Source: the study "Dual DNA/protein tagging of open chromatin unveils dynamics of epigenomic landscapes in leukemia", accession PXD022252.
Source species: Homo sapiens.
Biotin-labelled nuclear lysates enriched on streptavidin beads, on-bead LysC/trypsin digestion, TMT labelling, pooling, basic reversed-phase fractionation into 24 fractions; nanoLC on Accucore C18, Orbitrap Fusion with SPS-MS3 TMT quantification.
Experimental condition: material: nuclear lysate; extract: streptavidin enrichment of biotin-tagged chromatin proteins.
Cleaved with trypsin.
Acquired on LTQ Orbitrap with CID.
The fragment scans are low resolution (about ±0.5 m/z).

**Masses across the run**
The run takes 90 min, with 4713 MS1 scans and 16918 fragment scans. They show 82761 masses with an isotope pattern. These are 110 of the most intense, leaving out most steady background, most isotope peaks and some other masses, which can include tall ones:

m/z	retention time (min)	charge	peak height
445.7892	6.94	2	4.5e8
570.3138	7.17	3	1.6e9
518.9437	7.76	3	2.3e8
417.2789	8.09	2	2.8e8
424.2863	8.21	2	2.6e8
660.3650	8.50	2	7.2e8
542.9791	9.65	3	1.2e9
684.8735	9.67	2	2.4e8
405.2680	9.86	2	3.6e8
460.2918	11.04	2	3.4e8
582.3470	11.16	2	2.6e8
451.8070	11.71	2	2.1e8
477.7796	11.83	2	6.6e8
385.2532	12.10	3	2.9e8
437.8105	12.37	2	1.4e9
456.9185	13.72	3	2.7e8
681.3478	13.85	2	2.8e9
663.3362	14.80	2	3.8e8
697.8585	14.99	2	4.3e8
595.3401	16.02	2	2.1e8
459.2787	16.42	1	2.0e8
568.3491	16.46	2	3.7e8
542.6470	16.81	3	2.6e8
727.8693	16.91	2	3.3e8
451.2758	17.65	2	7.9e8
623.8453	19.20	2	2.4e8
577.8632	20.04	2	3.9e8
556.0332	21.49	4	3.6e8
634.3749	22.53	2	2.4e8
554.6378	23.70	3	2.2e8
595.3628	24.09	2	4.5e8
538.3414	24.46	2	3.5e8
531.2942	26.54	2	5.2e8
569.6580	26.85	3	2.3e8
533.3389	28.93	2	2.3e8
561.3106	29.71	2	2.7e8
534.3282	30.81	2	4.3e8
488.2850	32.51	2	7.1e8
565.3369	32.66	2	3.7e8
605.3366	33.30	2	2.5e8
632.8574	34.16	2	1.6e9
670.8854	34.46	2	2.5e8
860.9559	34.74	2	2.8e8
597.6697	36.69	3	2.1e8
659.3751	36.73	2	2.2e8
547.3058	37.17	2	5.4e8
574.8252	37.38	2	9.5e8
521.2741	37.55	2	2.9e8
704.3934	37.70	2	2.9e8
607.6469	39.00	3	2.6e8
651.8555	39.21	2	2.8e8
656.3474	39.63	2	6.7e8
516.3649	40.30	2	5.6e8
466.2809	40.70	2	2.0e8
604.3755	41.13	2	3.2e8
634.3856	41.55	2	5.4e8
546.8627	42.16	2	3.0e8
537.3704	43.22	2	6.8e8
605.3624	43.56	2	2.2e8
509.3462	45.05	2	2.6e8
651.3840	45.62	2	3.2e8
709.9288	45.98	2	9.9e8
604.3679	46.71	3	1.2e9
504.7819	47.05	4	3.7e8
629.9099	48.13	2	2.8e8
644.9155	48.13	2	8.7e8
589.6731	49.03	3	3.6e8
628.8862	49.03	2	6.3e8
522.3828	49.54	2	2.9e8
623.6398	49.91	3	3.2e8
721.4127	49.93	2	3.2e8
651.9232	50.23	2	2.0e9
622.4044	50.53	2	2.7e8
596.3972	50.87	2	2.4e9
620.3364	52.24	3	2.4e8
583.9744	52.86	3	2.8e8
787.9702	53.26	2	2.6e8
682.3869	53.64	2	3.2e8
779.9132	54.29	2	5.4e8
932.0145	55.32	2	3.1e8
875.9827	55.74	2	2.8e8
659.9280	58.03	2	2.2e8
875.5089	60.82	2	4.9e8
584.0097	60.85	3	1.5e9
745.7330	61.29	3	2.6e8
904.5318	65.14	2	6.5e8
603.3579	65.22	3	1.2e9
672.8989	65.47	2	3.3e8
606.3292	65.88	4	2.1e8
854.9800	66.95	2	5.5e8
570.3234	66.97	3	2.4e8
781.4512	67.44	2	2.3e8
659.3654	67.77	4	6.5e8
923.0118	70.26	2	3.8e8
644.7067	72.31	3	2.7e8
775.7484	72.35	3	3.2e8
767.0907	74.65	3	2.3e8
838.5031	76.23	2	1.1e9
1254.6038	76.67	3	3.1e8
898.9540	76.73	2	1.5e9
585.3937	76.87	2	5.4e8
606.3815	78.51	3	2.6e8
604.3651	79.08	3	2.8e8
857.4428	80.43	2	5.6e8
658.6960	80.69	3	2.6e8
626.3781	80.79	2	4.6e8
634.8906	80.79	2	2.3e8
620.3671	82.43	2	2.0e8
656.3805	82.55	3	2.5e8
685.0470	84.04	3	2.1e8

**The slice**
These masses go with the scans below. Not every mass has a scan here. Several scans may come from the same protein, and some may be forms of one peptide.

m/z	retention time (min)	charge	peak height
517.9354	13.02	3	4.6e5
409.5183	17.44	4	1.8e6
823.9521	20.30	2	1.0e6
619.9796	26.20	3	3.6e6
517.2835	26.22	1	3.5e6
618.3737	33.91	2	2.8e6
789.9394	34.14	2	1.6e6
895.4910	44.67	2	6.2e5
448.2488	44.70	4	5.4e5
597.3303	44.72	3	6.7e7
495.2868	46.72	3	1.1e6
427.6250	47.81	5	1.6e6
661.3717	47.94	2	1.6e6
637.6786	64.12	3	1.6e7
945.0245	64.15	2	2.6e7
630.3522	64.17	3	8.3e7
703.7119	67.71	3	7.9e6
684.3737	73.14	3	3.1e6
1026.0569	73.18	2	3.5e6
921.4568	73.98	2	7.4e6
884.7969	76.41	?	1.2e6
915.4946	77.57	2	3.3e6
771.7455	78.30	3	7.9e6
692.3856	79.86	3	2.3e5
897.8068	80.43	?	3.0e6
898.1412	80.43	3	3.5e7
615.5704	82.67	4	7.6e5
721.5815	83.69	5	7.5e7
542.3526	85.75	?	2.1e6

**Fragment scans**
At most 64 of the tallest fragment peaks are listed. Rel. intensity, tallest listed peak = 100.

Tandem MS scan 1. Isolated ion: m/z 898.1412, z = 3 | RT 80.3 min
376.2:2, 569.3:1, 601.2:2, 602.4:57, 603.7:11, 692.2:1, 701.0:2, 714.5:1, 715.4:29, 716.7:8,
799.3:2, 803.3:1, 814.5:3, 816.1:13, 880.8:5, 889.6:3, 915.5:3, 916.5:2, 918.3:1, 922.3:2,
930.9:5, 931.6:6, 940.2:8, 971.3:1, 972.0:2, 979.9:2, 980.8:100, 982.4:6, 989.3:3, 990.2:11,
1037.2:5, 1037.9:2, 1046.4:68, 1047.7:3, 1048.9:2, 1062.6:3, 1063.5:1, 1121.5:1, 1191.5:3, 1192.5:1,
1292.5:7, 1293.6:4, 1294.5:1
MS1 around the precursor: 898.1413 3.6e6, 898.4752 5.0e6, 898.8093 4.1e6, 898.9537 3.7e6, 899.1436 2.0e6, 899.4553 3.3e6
Annotated peaks: 376.2 (y1); 602.4 (y3); 715.4 (y4); 814.5 (y5); 915.5 (y6); 701.0 (y10++); 803.3 (b5); 1191.5 (b9); 1292.5 (b10); 889.6 (b14++); 940.2 (b15++); 930.9 (b15-H2O++); 980.8 (b16-H2O++); 816.1 (y12++ or b13++); 1046.4 (y17++ or b17++); 916.5 (y6 isotope); 1192.5 (b9 isotope); 1293.6 (b10 isotope)
Rank 1: [TMT6plex]-IEEAMDGSETPQLFTVLPEK[TMT6plex]
How sure: 99%
Source protein: Splicing factor 3B subunit 2 (SF3B2, Q13435)

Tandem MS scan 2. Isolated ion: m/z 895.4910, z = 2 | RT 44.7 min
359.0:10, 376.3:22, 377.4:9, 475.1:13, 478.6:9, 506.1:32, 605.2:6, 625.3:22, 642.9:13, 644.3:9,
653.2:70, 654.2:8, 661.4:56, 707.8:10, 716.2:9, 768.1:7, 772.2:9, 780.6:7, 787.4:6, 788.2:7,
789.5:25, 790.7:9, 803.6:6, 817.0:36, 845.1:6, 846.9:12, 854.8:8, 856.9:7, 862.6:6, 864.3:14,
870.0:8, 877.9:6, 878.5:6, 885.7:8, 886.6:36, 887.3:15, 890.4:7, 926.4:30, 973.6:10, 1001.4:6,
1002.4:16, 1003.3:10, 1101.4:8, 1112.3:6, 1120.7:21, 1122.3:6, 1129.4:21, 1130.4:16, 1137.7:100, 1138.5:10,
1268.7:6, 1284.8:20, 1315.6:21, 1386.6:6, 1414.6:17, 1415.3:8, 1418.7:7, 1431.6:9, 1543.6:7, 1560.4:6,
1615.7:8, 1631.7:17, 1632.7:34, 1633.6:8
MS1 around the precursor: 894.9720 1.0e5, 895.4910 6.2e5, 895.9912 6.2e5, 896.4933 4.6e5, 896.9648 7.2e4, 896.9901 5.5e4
Annotated peaks: 376.3 (y1); 475.1 (y2); 661.4 (y3); 789.5 (y4); 926.4 (y5); 1137.7 (y7); 1284.8 (y8); 642.9 (y8++); 1431.6 (y9); 716.2 (y9++); 359.0 (b1); 506.1 (b2); 653.2 (b3); 864.3 (b5); 1001.4 (b6); 1129.4 (b7); 1315.6 (b8); 1414.6 (b9); 644.3 (y3-NH3); 772.2 (y4-NH3); 1112.3 (b7-NH3); 625.3 (a3); 1101.4 (a7); 1386.6 (a9); 886.6 (prec-H2O++); 654.2 (b3 isotope); 1130.4 (b7 isotope)
Rank 1: [TMT6plex]-EFFPNHQWVK[TMT6plex]
How sure: 99%
Source protein: Tyrosine-protein phosphatase non-receptor type 1 (PTPN1, P18031)

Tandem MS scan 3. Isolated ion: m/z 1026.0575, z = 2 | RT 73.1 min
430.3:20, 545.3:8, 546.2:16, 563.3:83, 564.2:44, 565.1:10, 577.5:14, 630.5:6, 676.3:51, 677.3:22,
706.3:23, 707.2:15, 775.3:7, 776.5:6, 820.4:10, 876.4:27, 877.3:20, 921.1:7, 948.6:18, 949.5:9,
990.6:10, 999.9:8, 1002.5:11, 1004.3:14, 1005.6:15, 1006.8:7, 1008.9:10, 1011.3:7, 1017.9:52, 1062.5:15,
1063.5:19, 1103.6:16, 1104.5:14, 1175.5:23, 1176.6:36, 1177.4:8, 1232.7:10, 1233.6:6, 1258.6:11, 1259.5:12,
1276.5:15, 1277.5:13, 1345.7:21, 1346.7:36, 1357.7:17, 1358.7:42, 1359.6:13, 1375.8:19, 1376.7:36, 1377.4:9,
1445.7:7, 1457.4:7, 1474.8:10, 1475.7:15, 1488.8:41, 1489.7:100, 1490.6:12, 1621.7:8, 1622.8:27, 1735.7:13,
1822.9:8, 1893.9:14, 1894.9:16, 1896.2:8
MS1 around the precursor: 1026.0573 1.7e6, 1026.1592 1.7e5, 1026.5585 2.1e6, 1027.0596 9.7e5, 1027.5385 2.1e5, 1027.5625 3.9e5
Annotated peaks: 563.3 (y5); 676.3 (y6); 775.3 (y7); 876.4 (y8); 1103.6 (y10); 1345.7 (y12); 1474.8 (y13); 1621.7 (y14); 430.3 (b2); 577.5 (b3); 706.3 (b4); 820.4 (b5); 1062.5 (b7); 1175.5 (b8); 1276.5 (b9); 1375.8 (b10); 1488.8 (b11); 545.3 (y5-H2O); 546.2 (y5-NH3); 1258.6 (b9-H2O); 1259.5 (b9-NH3); 1357.7 (b10-H2O); 1358.7 (b10-NH3); 1017.9 (prec-NH3++); 677.3 (y6 isotope); 1104.5 (y10 isotope); 1277.5 (b9 isotope); 1359.6 (b10-NH3 isotope)
Rank 1: [TMT6plex]-SLFENQNITVIPSGFR
How sure: 99%
Source protein: Lethal(3)malignant brain tumor-like protein 3 (L3MBTL3, Q96JM7)

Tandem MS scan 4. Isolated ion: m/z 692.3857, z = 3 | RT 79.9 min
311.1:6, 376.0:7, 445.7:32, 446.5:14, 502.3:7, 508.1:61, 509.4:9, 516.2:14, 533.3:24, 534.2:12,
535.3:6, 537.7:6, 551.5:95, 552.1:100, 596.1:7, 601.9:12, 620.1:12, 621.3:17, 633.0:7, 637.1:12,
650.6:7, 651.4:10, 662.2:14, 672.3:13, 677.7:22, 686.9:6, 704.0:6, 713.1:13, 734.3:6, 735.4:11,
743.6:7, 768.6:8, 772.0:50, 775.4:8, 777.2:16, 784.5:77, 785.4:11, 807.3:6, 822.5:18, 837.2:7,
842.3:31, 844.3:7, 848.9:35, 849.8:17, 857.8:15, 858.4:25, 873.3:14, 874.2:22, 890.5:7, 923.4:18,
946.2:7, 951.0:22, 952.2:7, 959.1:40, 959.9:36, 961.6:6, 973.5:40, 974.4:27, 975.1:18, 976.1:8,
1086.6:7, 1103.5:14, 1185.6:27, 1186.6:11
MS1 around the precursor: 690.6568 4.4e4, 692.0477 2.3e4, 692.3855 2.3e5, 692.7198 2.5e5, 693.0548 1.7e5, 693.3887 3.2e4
Annotated peaks: 533.3 (y4); 662.2 (y5); 775.4 (y6); 973.5 (y8); 1185.6 (y10); 784.5 (y13++); 842.3 (y14++); 508.1 (b2); 621.3 (b3); 311.1 (b3++); 734.3 (b4); 890.5 (b5); 445.7 (b5++); 552.1 (b7++); 651.4 (b9++); 772.0 (b11++); 822.5 (b12++); 858.4 (b13++); 951.0 (b14++); 516.2 (y4-NH3); 848.9 (b13-H2O++); 974.4 (y8 isotope); 1186.6 (y10 isotope)
Rank 1: [TMT6plex]-YDLLRPDVVLETAWR
How sure: 99%
Source protein: Clathrin heavy chain 1 (CLTC, Q00610)

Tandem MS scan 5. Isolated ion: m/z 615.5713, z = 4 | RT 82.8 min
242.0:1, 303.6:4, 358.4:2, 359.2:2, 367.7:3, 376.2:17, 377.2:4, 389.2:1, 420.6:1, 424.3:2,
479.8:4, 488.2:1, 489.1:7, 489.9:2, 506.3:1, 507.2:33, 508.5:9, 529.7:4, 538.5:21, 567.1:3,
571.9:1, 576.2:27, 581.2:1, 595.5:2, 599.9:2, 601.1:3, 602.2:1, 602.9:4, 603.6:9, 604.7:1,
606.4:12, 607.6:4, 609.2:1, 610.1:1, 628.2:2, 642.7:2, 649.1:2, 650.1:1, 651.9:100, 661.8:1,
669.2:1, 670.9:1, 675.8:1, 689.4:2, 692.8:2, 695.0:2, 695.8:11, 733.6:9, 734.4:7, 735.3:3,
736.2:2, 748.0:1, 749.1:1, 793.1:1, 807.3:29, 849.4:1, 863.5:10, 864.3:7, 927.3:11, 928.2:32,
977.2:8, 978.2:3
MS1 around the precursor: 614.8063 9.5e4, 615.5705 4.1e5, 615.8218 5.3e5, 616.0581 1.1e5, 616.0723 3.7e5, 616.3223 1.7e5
Annotated peaks: 376.2 (y1); 507.2 (y2); 606.4 (y3); 303.6 (y3++); 367.7 (y4++); 529.7 (b7++); 603.6 (b8++); 651.9 (b9++); 733.6 (b10++); 807.3 (b11++); 863.5 (b12++); 927.3 (b13++); 977.2 (b14++); 576.2 (b3-H2O); 377.2 (y1 isotope); 607.6 (y3 isotope)
Rank 1: [TMT6plex]-HNIMDFAM[Oxidation]PYFIQVMK[TMT6plex]
How sure: 95%
Source protein: Clathrin heavy chain 1 (CLTC, Q00610)

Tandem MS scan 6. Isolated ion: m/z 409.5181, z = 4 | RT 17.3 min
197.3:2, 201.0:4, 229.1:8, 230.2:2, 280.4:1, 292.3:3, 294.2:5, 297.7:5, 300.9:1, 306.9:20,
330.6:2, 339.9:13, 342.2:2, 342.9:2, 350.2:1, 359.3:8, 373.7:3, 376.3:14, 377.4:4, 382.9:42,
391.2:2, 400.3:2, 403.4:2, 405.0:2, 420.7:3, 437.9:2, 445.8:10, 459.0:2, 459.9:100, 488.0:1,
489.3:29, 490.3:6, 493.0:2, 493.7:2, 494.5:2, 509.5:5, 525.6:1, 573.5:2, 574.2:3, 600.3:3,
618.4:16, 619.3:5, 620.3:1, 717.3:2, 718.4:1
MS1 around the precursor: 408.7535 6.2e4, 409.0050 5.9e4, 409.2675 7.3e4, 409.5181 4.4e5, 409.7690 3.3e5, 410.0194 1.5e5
Annotated peaks: 376.3 (y1); 489.3 (y2); 618.4 (y3); 294.2 (b1++); 459.9 (b4++); 306.9 (b4+++); 509.5 (b5++); 339.9 (b5+++); 382.9 (b6+++); 600.3 (y3-H2O); 377.4 (y1 isotope); 490.3 (y2 isotope); 619.3 (y3 isotope)
Rank 1: [TMT6plex]-K[TMT6plex]PPHVELK[TMT6plex]
How sure: 98%
Source protein: Testis-expressed protein 2 (TEX2, Q8IWB9)

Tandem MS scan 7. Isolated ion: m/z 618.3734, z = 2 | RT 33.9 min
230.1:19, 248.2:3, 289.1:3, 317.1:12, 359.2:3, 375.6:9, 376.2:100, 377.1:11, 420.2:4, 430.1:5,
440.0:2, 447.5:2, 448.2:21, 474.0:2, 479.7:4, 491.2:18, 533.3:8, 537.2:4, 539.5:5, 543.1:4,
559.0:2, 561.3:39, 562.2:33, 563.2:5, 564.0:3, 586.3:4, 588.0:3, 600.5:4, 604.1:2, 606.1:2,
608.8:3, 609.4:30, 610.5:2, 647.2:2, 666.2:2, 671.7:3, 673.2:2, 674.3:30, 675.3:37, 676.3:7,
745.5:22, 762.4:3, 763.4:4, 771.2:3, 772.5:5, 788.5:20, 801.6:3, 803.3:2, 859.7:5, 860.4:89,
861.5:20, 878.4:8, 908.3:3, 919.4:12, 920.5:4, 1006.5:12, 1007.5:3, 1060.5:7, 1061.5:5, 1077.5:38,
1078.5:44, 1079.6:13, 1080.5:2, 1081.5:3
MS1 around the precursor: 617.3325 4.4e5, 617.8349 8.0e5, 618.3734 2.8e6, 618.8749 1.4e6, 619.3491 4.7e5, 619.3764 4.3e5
Annotated peaks: 376.2 (y1); 675.3 (y4); 788.5 (y5); 377.1 (b1); 448.2 (b2); 561.3 (b3); 674.3 (b4); 803.3 (b5); 860.4 (b6); 359.2 (y1-NH3); 420.2 (a2); 533.3 (a3); 609.4 (prec-H2O++); 676.3 (y4 isotope); 861.5 (b6 isotope)
Rank 1: [TMT6plex]-M[Oxidation]AIIEGK[TMT6plex]
How sure: 99%
Source protein: Vascular endothelial growth factor receptor 1 (FLT1, P17948)

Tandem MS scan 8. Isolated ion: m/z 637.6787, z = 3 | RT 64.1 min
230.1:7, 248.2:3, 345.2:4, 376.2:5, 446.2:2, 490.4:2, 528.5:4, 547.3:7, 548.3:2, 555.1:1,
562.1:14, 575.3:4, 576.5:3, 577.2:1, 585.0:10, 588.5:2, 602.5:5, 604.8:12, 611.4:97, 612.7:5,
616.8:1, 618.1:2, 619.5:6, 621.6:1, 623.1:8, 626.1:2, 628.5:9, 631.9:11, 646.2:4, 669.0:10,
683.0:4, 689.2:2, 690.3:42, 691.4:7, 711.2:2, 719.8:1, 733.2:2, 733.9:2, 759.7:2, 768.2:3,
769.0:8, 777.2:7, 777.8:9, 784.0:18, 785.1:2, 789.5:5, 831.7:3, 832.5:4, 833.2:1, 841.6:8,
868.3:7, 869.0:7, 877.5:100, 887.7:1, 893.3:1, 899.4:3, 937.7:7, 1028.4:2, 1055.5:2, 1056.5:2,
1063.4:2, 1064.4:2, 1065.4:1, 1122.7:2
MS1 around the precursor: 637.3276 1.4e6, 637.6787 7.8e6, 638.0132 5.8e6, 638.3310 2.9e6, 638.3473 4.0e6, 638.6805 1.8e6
Annotated peaks: -
Rank 1: not identified

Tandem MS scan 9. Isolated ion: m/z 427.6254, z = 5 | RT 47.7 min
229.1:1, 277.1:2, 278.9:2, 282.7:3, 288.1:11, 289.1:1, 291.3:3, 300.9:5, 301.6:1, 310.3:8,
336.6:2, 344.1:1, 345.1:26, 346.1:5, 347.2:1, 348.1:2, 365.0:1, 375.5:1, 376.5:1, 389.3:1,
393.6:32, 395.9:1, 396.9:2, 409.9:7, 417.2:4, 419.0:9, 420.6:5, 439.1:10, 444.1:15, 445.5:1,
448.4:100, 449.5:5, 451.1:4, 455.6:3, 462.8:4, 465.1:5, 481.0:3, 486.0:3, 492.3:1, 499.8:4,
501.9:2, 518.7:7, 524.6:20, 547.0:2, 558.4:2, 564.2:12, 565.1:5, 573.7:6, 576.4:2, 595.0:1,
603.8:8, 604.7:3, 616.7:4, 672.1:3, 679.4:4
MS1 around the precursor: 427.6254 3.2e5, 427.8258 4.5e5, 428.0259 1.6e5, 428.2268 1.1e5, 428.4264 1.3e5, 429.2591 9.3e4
Annotated peaks: 288.1 (y2); 417.2 (y3); 564.2 (y4); 679.4 (y5); 345.1 (b1); 444.1 (b2); 448.4 (b9+++); 524.6 (b11+++); 603.8 (y9++ or b8++); 565.1 (y4 isotope)
Rank 1: [TMT6plex]-DVHLPHNYHIDFEIR
How sure: 99%
Source protein: FAST kinase domain-containing protein 2, mitochondrial (FASTKD2, Q9NYY8)

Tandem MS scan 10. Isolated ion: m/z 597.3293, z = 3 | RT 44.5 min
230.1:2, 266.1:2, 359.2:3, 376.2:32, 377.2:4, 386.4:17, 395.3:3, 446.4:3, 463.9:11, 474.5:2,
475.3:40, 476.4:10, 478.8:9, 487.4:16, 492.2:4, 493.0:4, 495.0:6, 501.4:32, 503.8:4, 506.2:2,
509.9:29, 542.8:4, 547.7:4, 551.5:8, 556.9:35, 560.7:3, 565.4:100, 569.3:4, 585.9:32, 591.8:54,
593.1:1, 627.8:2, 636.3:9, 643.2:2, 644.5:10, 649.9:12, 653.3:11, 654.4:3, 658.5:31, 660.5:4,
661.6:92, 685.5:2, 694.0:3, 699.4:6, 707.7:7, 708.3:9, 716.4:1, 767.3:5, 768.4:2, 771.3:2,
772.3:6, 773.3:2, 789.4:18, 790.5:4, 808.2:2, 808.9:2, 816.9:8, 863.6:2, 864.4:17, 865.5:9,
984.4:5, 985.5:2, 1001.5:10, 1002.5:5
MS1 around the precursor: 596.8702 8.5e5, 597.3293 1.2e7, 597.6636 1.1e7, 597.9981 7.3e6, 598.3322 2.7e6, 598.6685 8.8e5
Same neutral mass as scan 2, at another charge and at about the same time. Shared peaks include scan 2's b2, b3, b5, b6, y1, y2 and y4.
Annotated peaks: 376.2 (y1); 475.3 (y2); 789.4 (y4); 395.3 (y4++); 463.9 (y5++); 569.3 (y7++); 506.2 (b2); 653.3 (b3); 864.4 (b5); 1001.5 (b6); 501.4 (b6++); 565.4 (b7++); 658.5 (b8++); 708.3 (b9++); 636.3 (b3-NH3); 984.4 (b6-NH3); 492.2 (b6-H2O++); 377.2 (y1 isotope); 476.4 (y2 isotope); 654.4 (b3 isotope); 790.5 (y4 isotope); 865.5 (b5 isotope); 985.5 (b6-NH3 isotope); 1002.5 (b6 isotope)
Rank 1: [TMT6plex]-EFFPNHQWVK[TMT6plex]
How sure: 99%
Source protein: Tyrosine-protein phosphatase non-receptor type 1 (PTPN1, P18031)

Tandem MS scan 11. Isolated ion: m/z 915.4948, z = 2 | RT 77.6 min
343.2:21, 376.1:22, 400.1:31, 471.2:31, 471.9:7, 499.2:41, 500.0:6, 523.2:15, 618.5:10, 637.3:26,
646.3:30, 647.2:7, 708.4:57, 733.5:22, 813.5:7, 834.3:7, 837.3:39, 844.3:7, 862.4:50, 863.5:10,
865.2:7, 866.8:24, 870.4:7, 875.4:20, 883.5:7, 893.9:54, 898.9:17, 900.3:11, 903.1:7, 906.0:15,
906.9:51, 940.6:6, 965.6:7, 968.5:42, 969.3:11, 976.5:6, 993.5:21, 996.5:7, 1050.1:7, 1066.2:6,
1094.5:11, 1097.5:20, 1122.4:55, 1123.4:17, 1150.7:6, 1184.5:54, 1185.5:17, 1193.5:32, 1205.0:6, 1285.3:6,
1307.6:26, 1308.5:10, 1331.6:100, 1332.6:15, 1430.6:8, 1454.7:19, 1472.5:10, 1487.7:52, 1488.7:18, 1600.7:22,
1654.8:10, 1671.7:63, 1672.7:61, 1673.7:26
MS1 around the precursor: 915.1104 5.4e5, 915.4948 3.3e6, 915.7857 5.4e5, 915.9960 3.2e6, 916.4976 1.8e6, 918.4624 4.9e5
Annotated peaks: 376.1 (y1); 523.2 (y2); 637.3 (y3); 708.4 (y4); 837.3 (y5); 968.5 (y6); 1097.5 (y7); 1184.5 (y8); 1331.6 (y9); 1430.6 (y10); 1487.7 (y11); 343.2 (b1); 400.1 (b2); 499.2 (b3); 646.3 (b4); 733.5 (b5); 862.4 (b6); 993.5 (b7); 1122.4 (b8); 1193.5 (b9); 1307.6 (b10); 1454.7 (b11); 844.3 (b6-H2O); 976.5 (b7-NH3); 471.2 (a3); 618.5 (a4); 834.3 (a6); 965.6 (a7); 1094.5 (a8); 906.9 (prec-H2O++); 500.0 (b3 isotope); 647.2 (b4 isotope); 863.5 (b6 isotope); 969.3 (y6 isotope); 1123.4 (b8 isotope); 1185.5 (y8 isotope); 1308.5 (b10 isotope); 1332.6 (y9 isotope); 1488.7 (y11 isotope)
Rank 1: [TMT6plex]-LGVFSEMEANFK[TMT6plex]
How sure: 99%
Source protein: Acidic fibroblast growth factor intracellular-binding protein (FIBP, O43427)

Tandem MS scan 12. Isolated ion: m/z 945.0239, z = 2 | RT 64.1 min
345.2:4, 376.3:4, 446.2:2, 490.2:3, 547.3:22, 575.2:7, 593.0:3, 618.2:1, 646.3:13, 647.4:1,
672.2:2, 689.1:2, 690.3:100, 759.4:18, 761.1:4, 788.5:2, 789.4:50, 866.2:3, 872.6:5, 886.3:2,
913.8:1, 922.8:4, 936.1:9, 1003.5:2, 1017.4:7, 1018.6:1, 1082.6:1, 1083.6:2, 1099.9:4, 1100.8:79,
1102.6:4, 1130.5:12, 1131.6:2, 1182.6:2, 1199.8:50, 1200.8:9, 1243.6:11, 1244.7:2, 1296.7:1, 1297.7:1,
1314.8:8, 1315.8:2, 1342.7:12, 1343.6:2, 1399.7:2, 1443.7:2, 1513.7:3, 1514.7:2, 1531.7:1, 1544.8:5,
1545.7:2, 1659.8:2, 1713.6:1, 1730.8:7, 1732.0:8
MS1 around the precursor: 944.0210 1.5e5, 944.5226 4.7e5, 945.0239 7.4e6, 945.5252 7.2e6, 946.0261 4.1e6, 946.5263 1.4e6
Annotated peaks: 376.3 (y1); 490.2 (y2); 646.3 (y4); 759.4 (y5); 872.6 (y6); 1003.5 (y7); 1100.8 (y8); 1199.8 (y9); 1314.8 (y10); 1443.7 (y11); 1544.8 (y12); 345.2 (b1); 446.2 (b2); 575.2 (b3); 690.3 (b4); 789.4 (b5); 1017.4 (b7); 1130.5 (b8); 1243.6 (b9); 1342.7 (b10); 1399.7 (b11); 1513.7 (b12); 1083.6 (y8-NH3); 1182.6 (y9-NH3); 1296.7 (y10-H2O); 1102.6 (a8); 547.3 (y3 or a3); 936.1 (prec-H2O++); 647.4 (y4 isotope); 1018.6 (b7 isotope); 1131.6 (b8 isotope); 1200.8 (y9 isotope); 1244.7 (b9 isotope); 1315.8 (y10 isotope); 1343.6 (b10 isotope); 1514.7 (b12 isotope); 1545.7 (y12 isotope)
Rank 1: [TMT6plex]-DTEDVPMILVGNK[TMT6plex]
How sure: 99%
Source protein: Ras-related protein Rap-1A (RAP1A, P62834)

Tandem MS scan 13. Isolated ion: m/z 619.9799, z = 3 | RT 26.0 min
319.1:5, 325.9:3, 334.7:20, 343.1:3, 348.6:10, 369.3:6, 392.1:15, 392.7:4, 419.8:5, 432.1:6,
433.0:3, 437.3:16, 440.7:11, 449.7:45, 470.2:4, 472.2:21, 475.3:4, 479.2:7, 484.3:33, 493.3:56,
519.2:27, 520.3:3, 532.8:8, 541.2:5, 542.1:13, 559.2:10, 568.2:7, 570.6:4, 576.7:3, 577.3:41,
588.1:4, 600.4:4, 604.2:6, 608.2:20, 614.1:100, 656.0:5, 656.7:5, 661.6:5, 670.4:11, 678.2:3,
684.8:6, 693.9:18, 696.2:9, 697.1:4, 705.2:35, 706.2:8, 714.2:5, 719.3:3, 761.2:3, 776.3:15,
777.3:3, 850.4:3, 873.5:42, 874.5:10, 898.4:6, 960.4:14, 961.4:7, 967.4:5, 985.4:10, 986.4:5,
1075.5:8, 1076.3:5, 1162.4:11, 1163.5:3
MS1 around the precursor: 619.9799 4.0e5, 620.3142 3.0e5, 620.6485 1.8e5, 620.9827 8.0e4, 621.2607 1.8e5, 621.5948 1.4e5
Annotated peaks: 319.1 (y3); 432.1 (y4); 519.2 (y5); 705.2 (y6); 776.3 (y7); 873.5 (y8); 437.3 (y8++); 960.4 (y9); 1075.5 (y10); 1162.4 (y11); 693.9 (y13++); 343.1 (b1); 472.2 (b2); 559.2 (b3); 696.2 (b4); 348.6 (b4++); 392.1 (b5++); 898.4 (b6); 449.7 (b6++); 985.4 (b7); 493.3 (b7++); 542.1 (b8++); 577.3 (b9++); 670.4 (b10++); 541.2 (b3-H2O); 678.2 (b4-H2O); 484.3 (b7-H2O++); 532.8 (b8-H2O++); 614.1 (prec-H2O+++); 520.3 (y5 isotope); 697.1 (b4 isotope); 706.2 (y6 isotope); 777.3 (y7 isotope); 874.5 (y8 isotope); 961.4 (y9 isotope); 986.4 (b7 isotope); 1076.3 (y10 isotope); 1163.5 (y11 isotope)
Rank 1: [TMT6plex]-LESHSDSPAWSLSGR
How sure: 99%
Source protein: PR domain zinc finger protein 2 (PRDM2, Q13029)

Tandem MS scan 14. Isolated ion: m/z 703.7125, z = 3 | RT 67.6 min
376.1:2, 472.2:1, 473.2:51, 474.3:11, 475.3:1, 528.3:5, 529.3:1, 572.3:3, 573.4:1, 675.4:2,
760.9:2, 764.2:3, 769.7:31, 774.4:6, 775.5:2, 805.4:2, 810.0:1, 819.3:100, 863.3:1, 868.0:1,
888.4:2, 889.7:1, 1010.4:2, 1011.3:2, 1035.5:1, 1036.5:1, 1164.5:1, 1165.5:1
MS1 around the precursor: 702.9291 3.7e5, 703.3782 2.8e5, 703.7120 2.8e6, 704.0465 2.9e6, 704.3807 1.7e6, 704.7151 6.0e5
Annotated peaks: 473.2 (y2); 572.3 (y3); 528.3 (b3); 675.4 (b4); 774.4 (b5); 888.4 (b6); 1035.5 (b7); 1164.5 (b8); 769.7 (b11++); 819.3 (b12++); 474.3 (y2 isotope); 529.3 (b3 isotope); 573.4 (y3 isotope); 775.5 (b5 isotope); 1165.5 (b8 isotope)
Rank 1: [TMT6plex]-NAIFVNFEDEEVPK[TMT6plex]
How sure: 99%
Source protein: General transcription factor 3C polypeptide 5 (GTF3C5, Q9Y5Q8)

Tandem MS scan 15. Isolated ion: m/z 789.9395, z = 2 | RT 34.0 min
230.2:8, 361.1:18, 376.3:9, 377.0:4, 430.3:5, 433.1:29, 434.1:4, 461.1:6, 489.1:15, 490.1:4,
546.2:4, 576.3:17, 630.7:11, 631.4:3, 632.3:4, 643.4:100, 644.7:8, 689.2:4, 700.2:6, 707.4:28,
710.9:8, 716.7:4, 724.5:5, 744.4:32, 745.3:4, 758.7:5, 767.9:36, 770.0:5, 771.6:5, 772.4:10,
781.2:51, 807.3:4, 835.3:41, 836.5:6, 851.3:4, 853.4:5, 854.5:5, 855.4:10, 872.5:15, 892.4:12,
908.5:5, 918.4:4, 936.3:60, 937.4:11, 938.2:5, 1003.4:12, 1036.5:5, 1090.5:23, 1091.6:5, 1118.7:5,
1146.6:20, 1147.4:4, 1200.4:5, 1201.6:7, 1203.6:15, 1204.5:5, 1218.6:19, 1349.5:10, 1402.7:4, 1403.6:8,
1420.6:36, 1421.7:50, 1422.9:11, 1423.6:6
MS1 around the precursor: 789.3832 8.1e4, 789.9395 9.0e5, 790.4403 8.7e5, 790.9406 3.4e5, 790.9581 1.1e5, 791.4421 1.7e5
Annotated peaks: 376.3 (y1); 433.1 (y2); 643.4 (y4); 744.4 (y5); 872.5 (y6); 1090.5 (y8); 1218.6 (y9); 361.1 (b1); 489.1 (b2); 576.3 (b3); 707.4 (b4); 835.3 (b5); 936.3 (b6); 1146.6 (b8); 1203.6 (b9); 854.5 (y6-H2O); 855.4 (y6-NH3); 1201.6 (y9-NH3); 689.2 (b4-H2O); 918.4 (b6-H2O); 461.1 (a2); 807.3 (a5); 908.5 (a6); 781.2 (prec-H2O++); 434.1 (y2 isotope); 490.1 (b2 isotope); 745.3 (y5 isotope); 836.5 (b5 isotope); 937.4 (b6 isotope); 1091.6 (y8 isotope); 1147.4 (b8 isotope); 1204.5 (b9 isotope)
Rank 1: [TMT6plex]-MQSMQTPLGK[TMT6plex]
How sure: 99%
Source protein: PR domain zinc finger protein 2 (PRDM2, Q13029)

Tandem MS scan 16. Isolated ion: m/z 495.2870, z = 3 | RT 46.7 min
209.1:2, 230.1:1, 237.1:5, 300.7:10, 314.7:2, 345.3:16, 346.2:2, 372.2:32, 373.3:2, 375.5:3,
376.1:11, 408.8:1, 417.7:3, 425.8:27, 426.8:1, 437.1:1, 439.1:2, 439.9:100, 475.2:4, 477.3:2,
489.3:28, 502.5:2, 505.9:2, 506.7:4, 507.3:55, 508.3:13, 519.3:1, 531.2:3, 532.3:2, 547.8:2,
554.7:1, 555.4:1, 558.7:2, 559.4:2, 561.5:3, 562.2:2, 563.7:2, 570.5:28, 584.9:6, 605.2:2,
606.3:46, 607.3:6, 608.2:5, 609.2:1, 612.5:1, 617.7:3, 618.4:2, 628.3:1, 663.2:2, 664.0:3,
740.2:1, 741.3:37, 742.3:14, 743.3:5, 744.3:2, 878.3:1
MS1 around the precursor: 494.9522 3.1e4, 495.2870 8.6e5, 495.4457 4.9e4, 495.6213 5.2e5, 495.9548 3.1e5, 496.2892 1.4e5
Annotated peaks: 376.1 (y1); 507.3 (y2); 606.3 (y3); 372.2 (y4++); 477.3 (y6++); 570.5 (y7++); 345.3 (b1); 531.2 (b2); 741.3 (b4); 439.9 (b5++); 508.3 (y2 isotope); 607.3 (y3 isotope); 742.3 (b4 isotope)
Rank 1: [TMT6plex]-DWPLHVMK[TMT6plex]
How sure: 99%
Source protein: Serine/threonine-protein kinase SMG1 (SMG1, Q96Q15)

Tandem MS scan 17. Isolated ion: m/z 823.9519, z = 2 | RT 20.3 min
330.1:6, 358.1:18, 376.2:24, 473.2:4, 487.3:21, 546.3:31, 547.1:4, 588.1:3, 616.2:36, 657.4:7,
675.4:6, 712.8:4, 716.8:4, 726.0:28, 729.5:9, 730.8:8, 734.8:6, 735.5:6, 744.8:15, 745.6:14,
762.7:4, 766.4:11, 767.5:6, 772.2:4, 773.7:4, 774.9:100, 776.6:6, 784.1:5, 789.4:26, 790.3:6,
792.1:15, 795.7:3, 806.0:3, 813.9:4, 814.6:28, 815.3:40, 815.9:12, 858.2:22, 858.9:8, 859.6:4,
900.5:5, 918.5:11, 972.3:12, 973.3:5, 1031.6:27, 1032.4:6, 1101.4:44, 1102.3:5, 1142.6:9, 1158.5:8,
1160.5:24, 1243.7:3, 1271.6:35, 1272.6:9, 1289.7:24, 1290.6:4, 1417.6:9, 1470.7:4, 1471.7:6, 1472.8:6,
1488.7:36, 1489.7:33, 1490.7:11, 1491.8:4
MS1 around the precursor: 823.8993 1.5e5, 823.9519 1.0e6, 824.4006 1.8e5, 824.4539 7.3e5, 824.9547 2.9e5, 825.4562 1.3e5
Annotated peaks: 376.2 (y1); 546.3 (y3); 675.4 (y4); 789.4 (y5); 918.5 (y6); 1031.6 (y7); 1160.5 (y8); 1289.7 (y9); 358.1 (b1); 487.3 (b2); 616.2 (b3); 729.5 (b4); 972.3 (b6); 1101.4 (b7); 1158.5 (b8); 1271.6 (b9); 657.4 (y4-H2O); 900.5 (y6-H2O); 1142.6 (y8-H2O); 330.1 (a1); 1243.7 (a9); 815.3 (prec-H2O++); 547.1 (y3 isotope); 790.3 (y5 isotope); 973.3 (b6 isotope); 1032.4 (y7 isotope); 1102.3 (b7 isotope); 1290.6 (y9 isotope)
Rank 1: [TMT6plex]-QEELENEGLK[TMT6plex]
How sure: 99%
Source protein: PR domain zinc finger protein 2 (PRDM2, Q13029)

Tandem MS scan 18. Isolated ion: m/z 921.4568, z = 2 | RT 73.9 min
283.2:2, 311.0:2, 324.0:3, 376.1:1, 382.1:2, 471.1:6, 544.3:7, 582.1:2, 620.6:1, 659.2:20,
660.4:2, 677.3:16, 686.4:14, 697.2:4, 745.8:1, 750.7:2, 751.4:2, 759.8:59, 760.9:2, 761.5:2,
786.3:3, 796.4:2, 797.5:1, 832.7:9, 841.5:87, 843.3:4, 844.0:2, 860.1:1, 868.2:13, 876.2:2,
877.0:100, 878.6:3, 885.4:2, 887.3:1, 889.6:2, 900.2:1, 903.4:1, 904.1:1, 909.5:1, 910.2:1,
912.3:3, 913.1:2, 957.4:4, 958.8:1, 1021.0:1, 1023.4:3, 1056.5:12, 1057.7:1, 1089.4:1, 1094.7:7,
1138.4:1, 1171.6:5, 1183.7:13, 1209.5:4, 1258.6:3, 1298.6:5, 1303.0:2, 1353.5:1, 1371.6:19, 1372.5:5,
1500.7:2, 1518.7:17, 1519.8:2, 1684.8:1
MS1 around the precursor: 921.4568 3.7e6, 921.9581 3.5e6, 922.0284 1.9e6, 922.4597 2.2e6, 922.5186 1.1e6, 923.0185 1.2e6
Annotated peaks: 324.0 (y3); 471.1 (y4); 786.3 (y7); 885.4 (y8); 1183.7 (y11); 1298.6 (y12); 544.3 (b3); 659.2 (b4); 843.3 (b6); 957.4 (b7); 1056.5 (b8); 1171.6 (b9); 1258.6 (b10); 1371.6 (b11); 1518.7 (b12); 912.3 (prec-H2O++); 660.4 (b4 isotope); 1372.5 (b11 isotope); 1519.8 (b12 isotope)
Rank 1: [TMT6plex]-SNLDPSNVDSLFYAA
How sure: 99%
Source protein: Dolichyl-diphosphooligosaccharide--protein glycosyltransferase subunit 2 (RPN2, P04844)

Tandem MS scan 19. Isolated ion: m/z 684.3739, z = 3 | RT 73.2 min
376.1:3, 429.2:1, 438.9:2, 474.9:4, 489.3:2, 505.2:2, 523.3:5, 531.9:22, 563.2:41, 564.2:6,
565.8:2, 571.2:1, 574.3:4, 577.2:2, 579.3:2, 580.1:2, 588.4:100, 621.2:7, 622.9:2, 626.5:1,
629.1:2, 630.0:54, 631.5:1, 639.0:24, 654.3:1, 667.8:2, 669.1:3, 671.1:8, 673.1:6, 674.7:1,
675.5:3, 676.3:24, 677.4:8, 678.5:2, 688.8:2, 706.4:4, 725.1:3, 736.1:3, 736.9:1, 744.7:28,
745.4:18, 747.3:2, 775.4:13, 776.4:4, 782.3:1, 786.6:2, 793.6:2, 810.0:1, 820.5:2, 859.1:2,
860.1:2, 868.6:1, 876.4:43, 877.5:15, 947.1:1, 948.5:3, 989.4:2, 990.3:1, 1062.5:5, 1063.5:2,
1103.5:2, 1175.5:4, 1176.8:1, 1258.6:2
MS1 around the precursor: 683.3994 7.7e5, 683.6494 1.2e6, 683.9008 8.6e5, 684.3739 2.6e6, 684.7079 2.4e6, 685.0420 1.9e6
Same neutral mass as scan 3, at another charge and at about the same time. Recurring here: scan 3's b5, b7, b8, y5, y6, y7, y8 and y10.
Annotated peaks: 563.2 (y5); 676.3 (y6); 775.4 (y7); 876.4 (y8); 438.9 (y8++); 989.4 (y9); 1103.5 (y10); 577.2 (b3); 706.4 (b4); 820.5 (b5); 948.5 (b6); 1062.5 (b7); 531.9 (b7++); 1175.5 (b8); 588.4 (b8++); 639.0 (b9++); 744.7 (b11++); 630.0 (b9-H2O++); 564.2 (y5 isotope); 677.4 (y6 isotope); 776.4 (y7 isotope); 877.5 (y8 isotope); 990.3 (y9 isotope); 1063.5 (b7 isotope)
Rank 1: [TMT6plex]-SLFENQNITVIPSGFR
How sure: 99%
Source protein: Lethal(3)malignant brain tumor-like protein 3 (L3MBTL3, Q96JM7)

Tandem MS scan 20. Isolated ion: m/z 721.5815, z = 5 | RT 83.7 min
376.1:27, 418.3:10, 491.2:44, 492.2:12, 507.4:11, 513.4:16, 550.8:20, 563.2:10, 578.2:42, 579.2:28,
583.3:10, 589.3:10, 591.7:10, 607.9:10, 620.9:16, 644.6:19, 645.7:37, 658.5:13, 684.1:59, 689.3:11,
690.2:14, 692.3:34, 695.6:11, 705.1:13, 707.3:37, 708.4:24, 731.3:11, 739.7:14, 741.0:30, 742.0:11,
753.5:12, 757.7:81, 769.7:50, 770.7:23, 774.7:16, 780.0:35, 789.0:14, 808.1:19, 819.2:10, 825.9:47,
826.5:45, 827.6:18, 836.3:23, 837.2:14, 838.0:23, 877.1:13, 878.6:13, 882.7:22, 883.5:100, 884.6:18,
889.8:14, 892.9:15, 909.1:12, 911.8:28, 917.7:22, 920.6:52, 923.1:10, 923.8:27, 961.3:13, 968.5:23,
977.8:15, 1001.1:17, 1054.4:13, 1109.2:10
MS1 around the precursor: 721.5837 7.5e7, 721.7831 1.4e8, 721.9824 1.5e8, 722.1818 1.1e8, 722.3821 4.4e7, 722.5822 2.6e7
Annotated peaks: 376.1 (y1); 491.2 (y2); 578.2 (y3); 707.3 (y4); 836.3 (y13++); 920.6 (y15++); 977.8 (y16++); 563.2 (b7++); 684.1 (b9++); 741.0 (b10++); 825.9 (b12++); 883.5 (b13++); 1109.2 (b18++); 689.3 (y4-H2O); 492.2 (y2 isotope)
Rank 1: [TMT6plex]-FQEHLQLQNLGINPANIGFSTLTMESDK[TMT6plex]
How sure: 99%
Source protein: Clathrin heavy chain 1 (CLTC, Q00610)

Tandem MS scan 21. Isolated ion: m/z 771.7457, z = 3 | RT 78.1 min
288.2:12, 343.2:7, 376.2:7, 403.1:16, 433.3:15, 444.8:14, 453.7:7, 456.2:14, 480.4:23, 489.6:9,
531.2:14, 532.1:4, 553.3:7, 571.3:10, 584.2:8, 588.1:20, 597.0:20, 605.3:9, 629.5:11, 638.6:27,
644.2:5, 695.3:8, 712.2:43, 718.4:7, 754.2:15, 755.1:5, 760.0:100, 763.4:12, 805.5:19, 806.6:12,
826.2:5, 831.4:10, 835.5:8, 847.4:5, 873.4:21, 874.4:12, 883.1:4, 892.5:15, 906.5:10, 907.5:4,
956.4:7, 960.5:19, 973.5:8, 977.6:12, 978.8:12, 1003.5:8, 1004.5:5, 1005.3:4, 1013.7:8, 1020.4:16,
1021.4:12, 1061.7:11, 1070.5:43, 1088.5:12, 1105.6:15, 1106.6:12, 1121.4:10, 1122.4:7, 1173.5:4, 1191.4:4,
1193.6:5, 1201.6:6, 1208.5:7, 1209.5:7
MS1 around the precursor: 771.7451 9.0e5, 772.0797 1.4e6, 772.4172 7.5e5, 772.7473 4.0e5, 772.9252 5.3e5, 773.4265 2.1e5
Annotated peaks: 288.2 (y2); 403.1 (y3); 531.2 (y4); 644.2 (y5); 873.4 (y7); 1020.4 (y8); 1121.4 (y9); 1208.5 (y10); 343.2 (b1); 605.3 (b3); 805.5 (b5); 906.5 (b6); 977.6 (b7); 1105.6 (b8); 597.0 (b9++); 835.5 (b13++); 892.5 (b14++); 1013.7 (b16++); 1070.5 (b17++); 695.3 (y12-H2O++); 1088.5 (b8-NH3); 712.2 (b11-H2O++); 883.1 (b14-H2O++); 532.1 (y4 isotope); 806.6 (b5 isotope); 874.4 (y7 isotope); 907.5 (b6 isotope); 1021.4 (y8 isotope); 1106.6 (b8 isotope); 1122.4 (y9 isotope)
Rank 1: [TMT6plex]-LVYSITAQSTFNDLQDLR
How sure: 99%
Source protein: Ras-related protein Rap-1A (RAP1A, P62834) (or a close relative)

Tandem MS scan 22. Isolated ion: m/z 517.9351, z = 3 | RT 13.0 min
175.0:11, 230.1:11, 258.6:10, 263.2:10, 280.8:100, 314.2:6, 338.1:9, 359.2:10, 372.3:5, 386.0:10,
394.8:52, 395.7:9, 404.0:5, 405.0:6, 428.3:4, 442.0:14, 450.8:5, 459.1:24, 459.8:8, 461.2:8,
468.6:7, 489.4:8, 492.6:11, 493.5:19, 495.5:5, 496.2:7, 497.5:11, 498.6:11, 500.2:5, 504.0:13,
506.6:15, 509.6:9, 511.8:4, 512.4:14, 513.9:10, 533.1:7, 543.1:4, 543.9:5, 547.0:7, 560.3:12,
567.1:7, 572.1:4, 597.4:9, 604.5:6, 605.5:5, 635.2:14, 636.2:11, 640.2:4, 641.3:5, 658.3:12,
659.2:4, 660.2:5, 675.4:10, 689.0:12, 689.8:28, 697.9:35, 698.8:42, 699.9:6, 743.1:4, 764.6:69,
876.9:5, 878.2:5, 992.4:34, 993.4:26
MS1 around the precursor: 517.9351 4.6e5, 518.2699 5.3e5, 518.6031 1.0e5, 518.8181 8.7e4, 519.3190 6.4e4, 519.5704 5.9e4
Annotated peaks: 175.0 (y1); 230.1 (y3++); 560.3 (y4); 280.8 (y4++); 675.4 (y5); 338.1 (y5++); 394.8 (y6++); 597.4 (y9++); 359.2 (b1); 635.2 (b3); 992.4 (b6); 689.8 (b9++); 314.2 (y2-NH3); 459.1 (y3 or y7++); 993.4 (b6 isotope)
Rank 1: [TMT6plex]-EFEELDTQRR
How sure: 99%
Source protein: Tyrosine-protein phosphatase non-receptor type 2 (PTPN2, P17706)

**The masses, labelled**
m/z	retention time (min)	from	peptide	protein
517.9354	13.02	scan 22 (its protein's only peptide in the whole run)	[TMT6plex]-EFEELDTQRR	PTPN2 (rests on one peptide)
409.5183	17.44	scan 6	[TMT6plex]-K[TMT6plex]PPHVELK[TMT6plex]	TEX2
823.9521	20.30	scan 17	[TMT6plex]-QEELENEGLK[TMT6plex]	PRDM2
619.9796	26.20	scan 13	[TMT6plex]-LESHSDSPAWSLSGR	PRDM2
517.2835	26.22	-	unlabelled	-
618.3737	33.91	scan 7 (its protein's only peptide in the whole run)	[TMT6plex]-M[Oxidation]AIIEGK[TMT6plex]	FLT1 (rests on one peptide)
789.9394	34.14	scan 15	[TMT6plex]-MQSMQTPLGK[TMT6plex]	PRDM2
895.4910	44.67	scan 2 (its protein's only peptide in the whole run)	[TMT6plex]-EFFPNHQWVK[TMT6plex]	PTPN1 (rests on one peptide)
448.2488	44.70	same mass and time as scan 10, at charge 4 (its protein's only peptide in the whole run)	[TMT6plex]-EFFPNHQWVK[TMT6plex]	PTPN1 (rests on one peptide)
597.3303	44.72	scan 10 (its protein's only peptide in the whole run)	[TMT6plex]-EFFPNHQWVK[TMT6plex]	PTPN1 (rests on one peptide)
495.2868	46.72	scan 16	[TMT6plex]-DWPLHVMK[TMT6plex]	SMG1
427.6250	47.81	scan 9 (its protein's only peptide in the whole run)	[TMT6plex]-DVHLPHNYHIDFEIR	FASTKD2 (rests on one peptide)
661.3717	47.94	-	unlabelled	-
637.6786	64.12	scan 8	unlabelled	-
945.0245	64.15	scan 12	[TMT6plex]-DTEDVPMILVGNK[TMT6plex]	RAP1A
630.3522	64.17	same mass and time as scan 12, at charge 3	[TMT6plex]-DTEDVPMILVGNK[TMT6plex]	RAP1A
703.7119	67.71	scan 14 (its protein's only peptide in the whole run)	[TMT6plex]-NAIFVNFEDEEVPK[TMT6plex]	GTF3C5 (rests on one peptide)
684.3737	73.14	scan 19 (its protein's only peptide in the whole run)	[TMT6plex]-SLFENQNITVIPSGFR	L3MBTL3 (rests on one peptide)
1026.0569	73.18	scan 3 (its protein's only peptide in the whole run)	[TMT6plex]-SLFENQNITVIPSGFR	L3MBTL3 (rests on one peptide)
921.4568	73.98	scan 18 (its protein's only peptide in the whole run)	[TMT6plex]-SNLDPSNVDSLFYAA	RPN2 (rests on one peptide)
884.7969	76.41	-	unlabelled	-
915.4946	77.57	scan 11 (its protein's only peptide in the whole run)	[TMT6plex]-LGVFSEMEANFK[TMT6plex]	FIBP (rests on one peptide)
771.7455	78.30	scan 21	[TMT6plex]-LVYSITAQSTFNDLQDLR	RAP1A (or a close relative)
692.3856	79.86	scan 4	[TMT6plex]-YDLLRPDVVLETAWR	CLTC
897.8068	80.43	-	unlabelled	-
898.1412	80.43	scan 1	[TMT6plex]-IEEAMDGSETPQLFTVLPEK[TMT6plex]	SF3B2
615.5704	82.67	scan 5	[TMT6plex]-HNIMDFAM[Oxidation]PYFIQVMK[TMT6plex]	CLTC
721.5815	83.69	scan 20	[TMT6plex]-FQEHLQLQNLGINPANIGFSTLTMESDK[TMT6plex]	CLTC
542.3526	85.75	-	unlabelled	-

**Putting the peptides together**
- Scans 4, 5 and 20: 3 peptides of Clathrin heavy chain 1 (CLTC, Q00610). These scans cover residues 9-36 and 1574-1604 of its 1675 residues.
- Scans 12 and 21: 2 peptides of Ras-related protein Rap-1A (RAP1A, P62834). These scans cover residues 80-97 and 105-117 of its 184 residues. 1 of the peptides could also come from a close relative.
- Scans 13, 15 and 17: 3 peptides of PR domain zinc finger protein 2 (PRDM2, Q13029). These scans cover residues 775-789, 1102-1111 and 1524-1533 of its 1718 residues.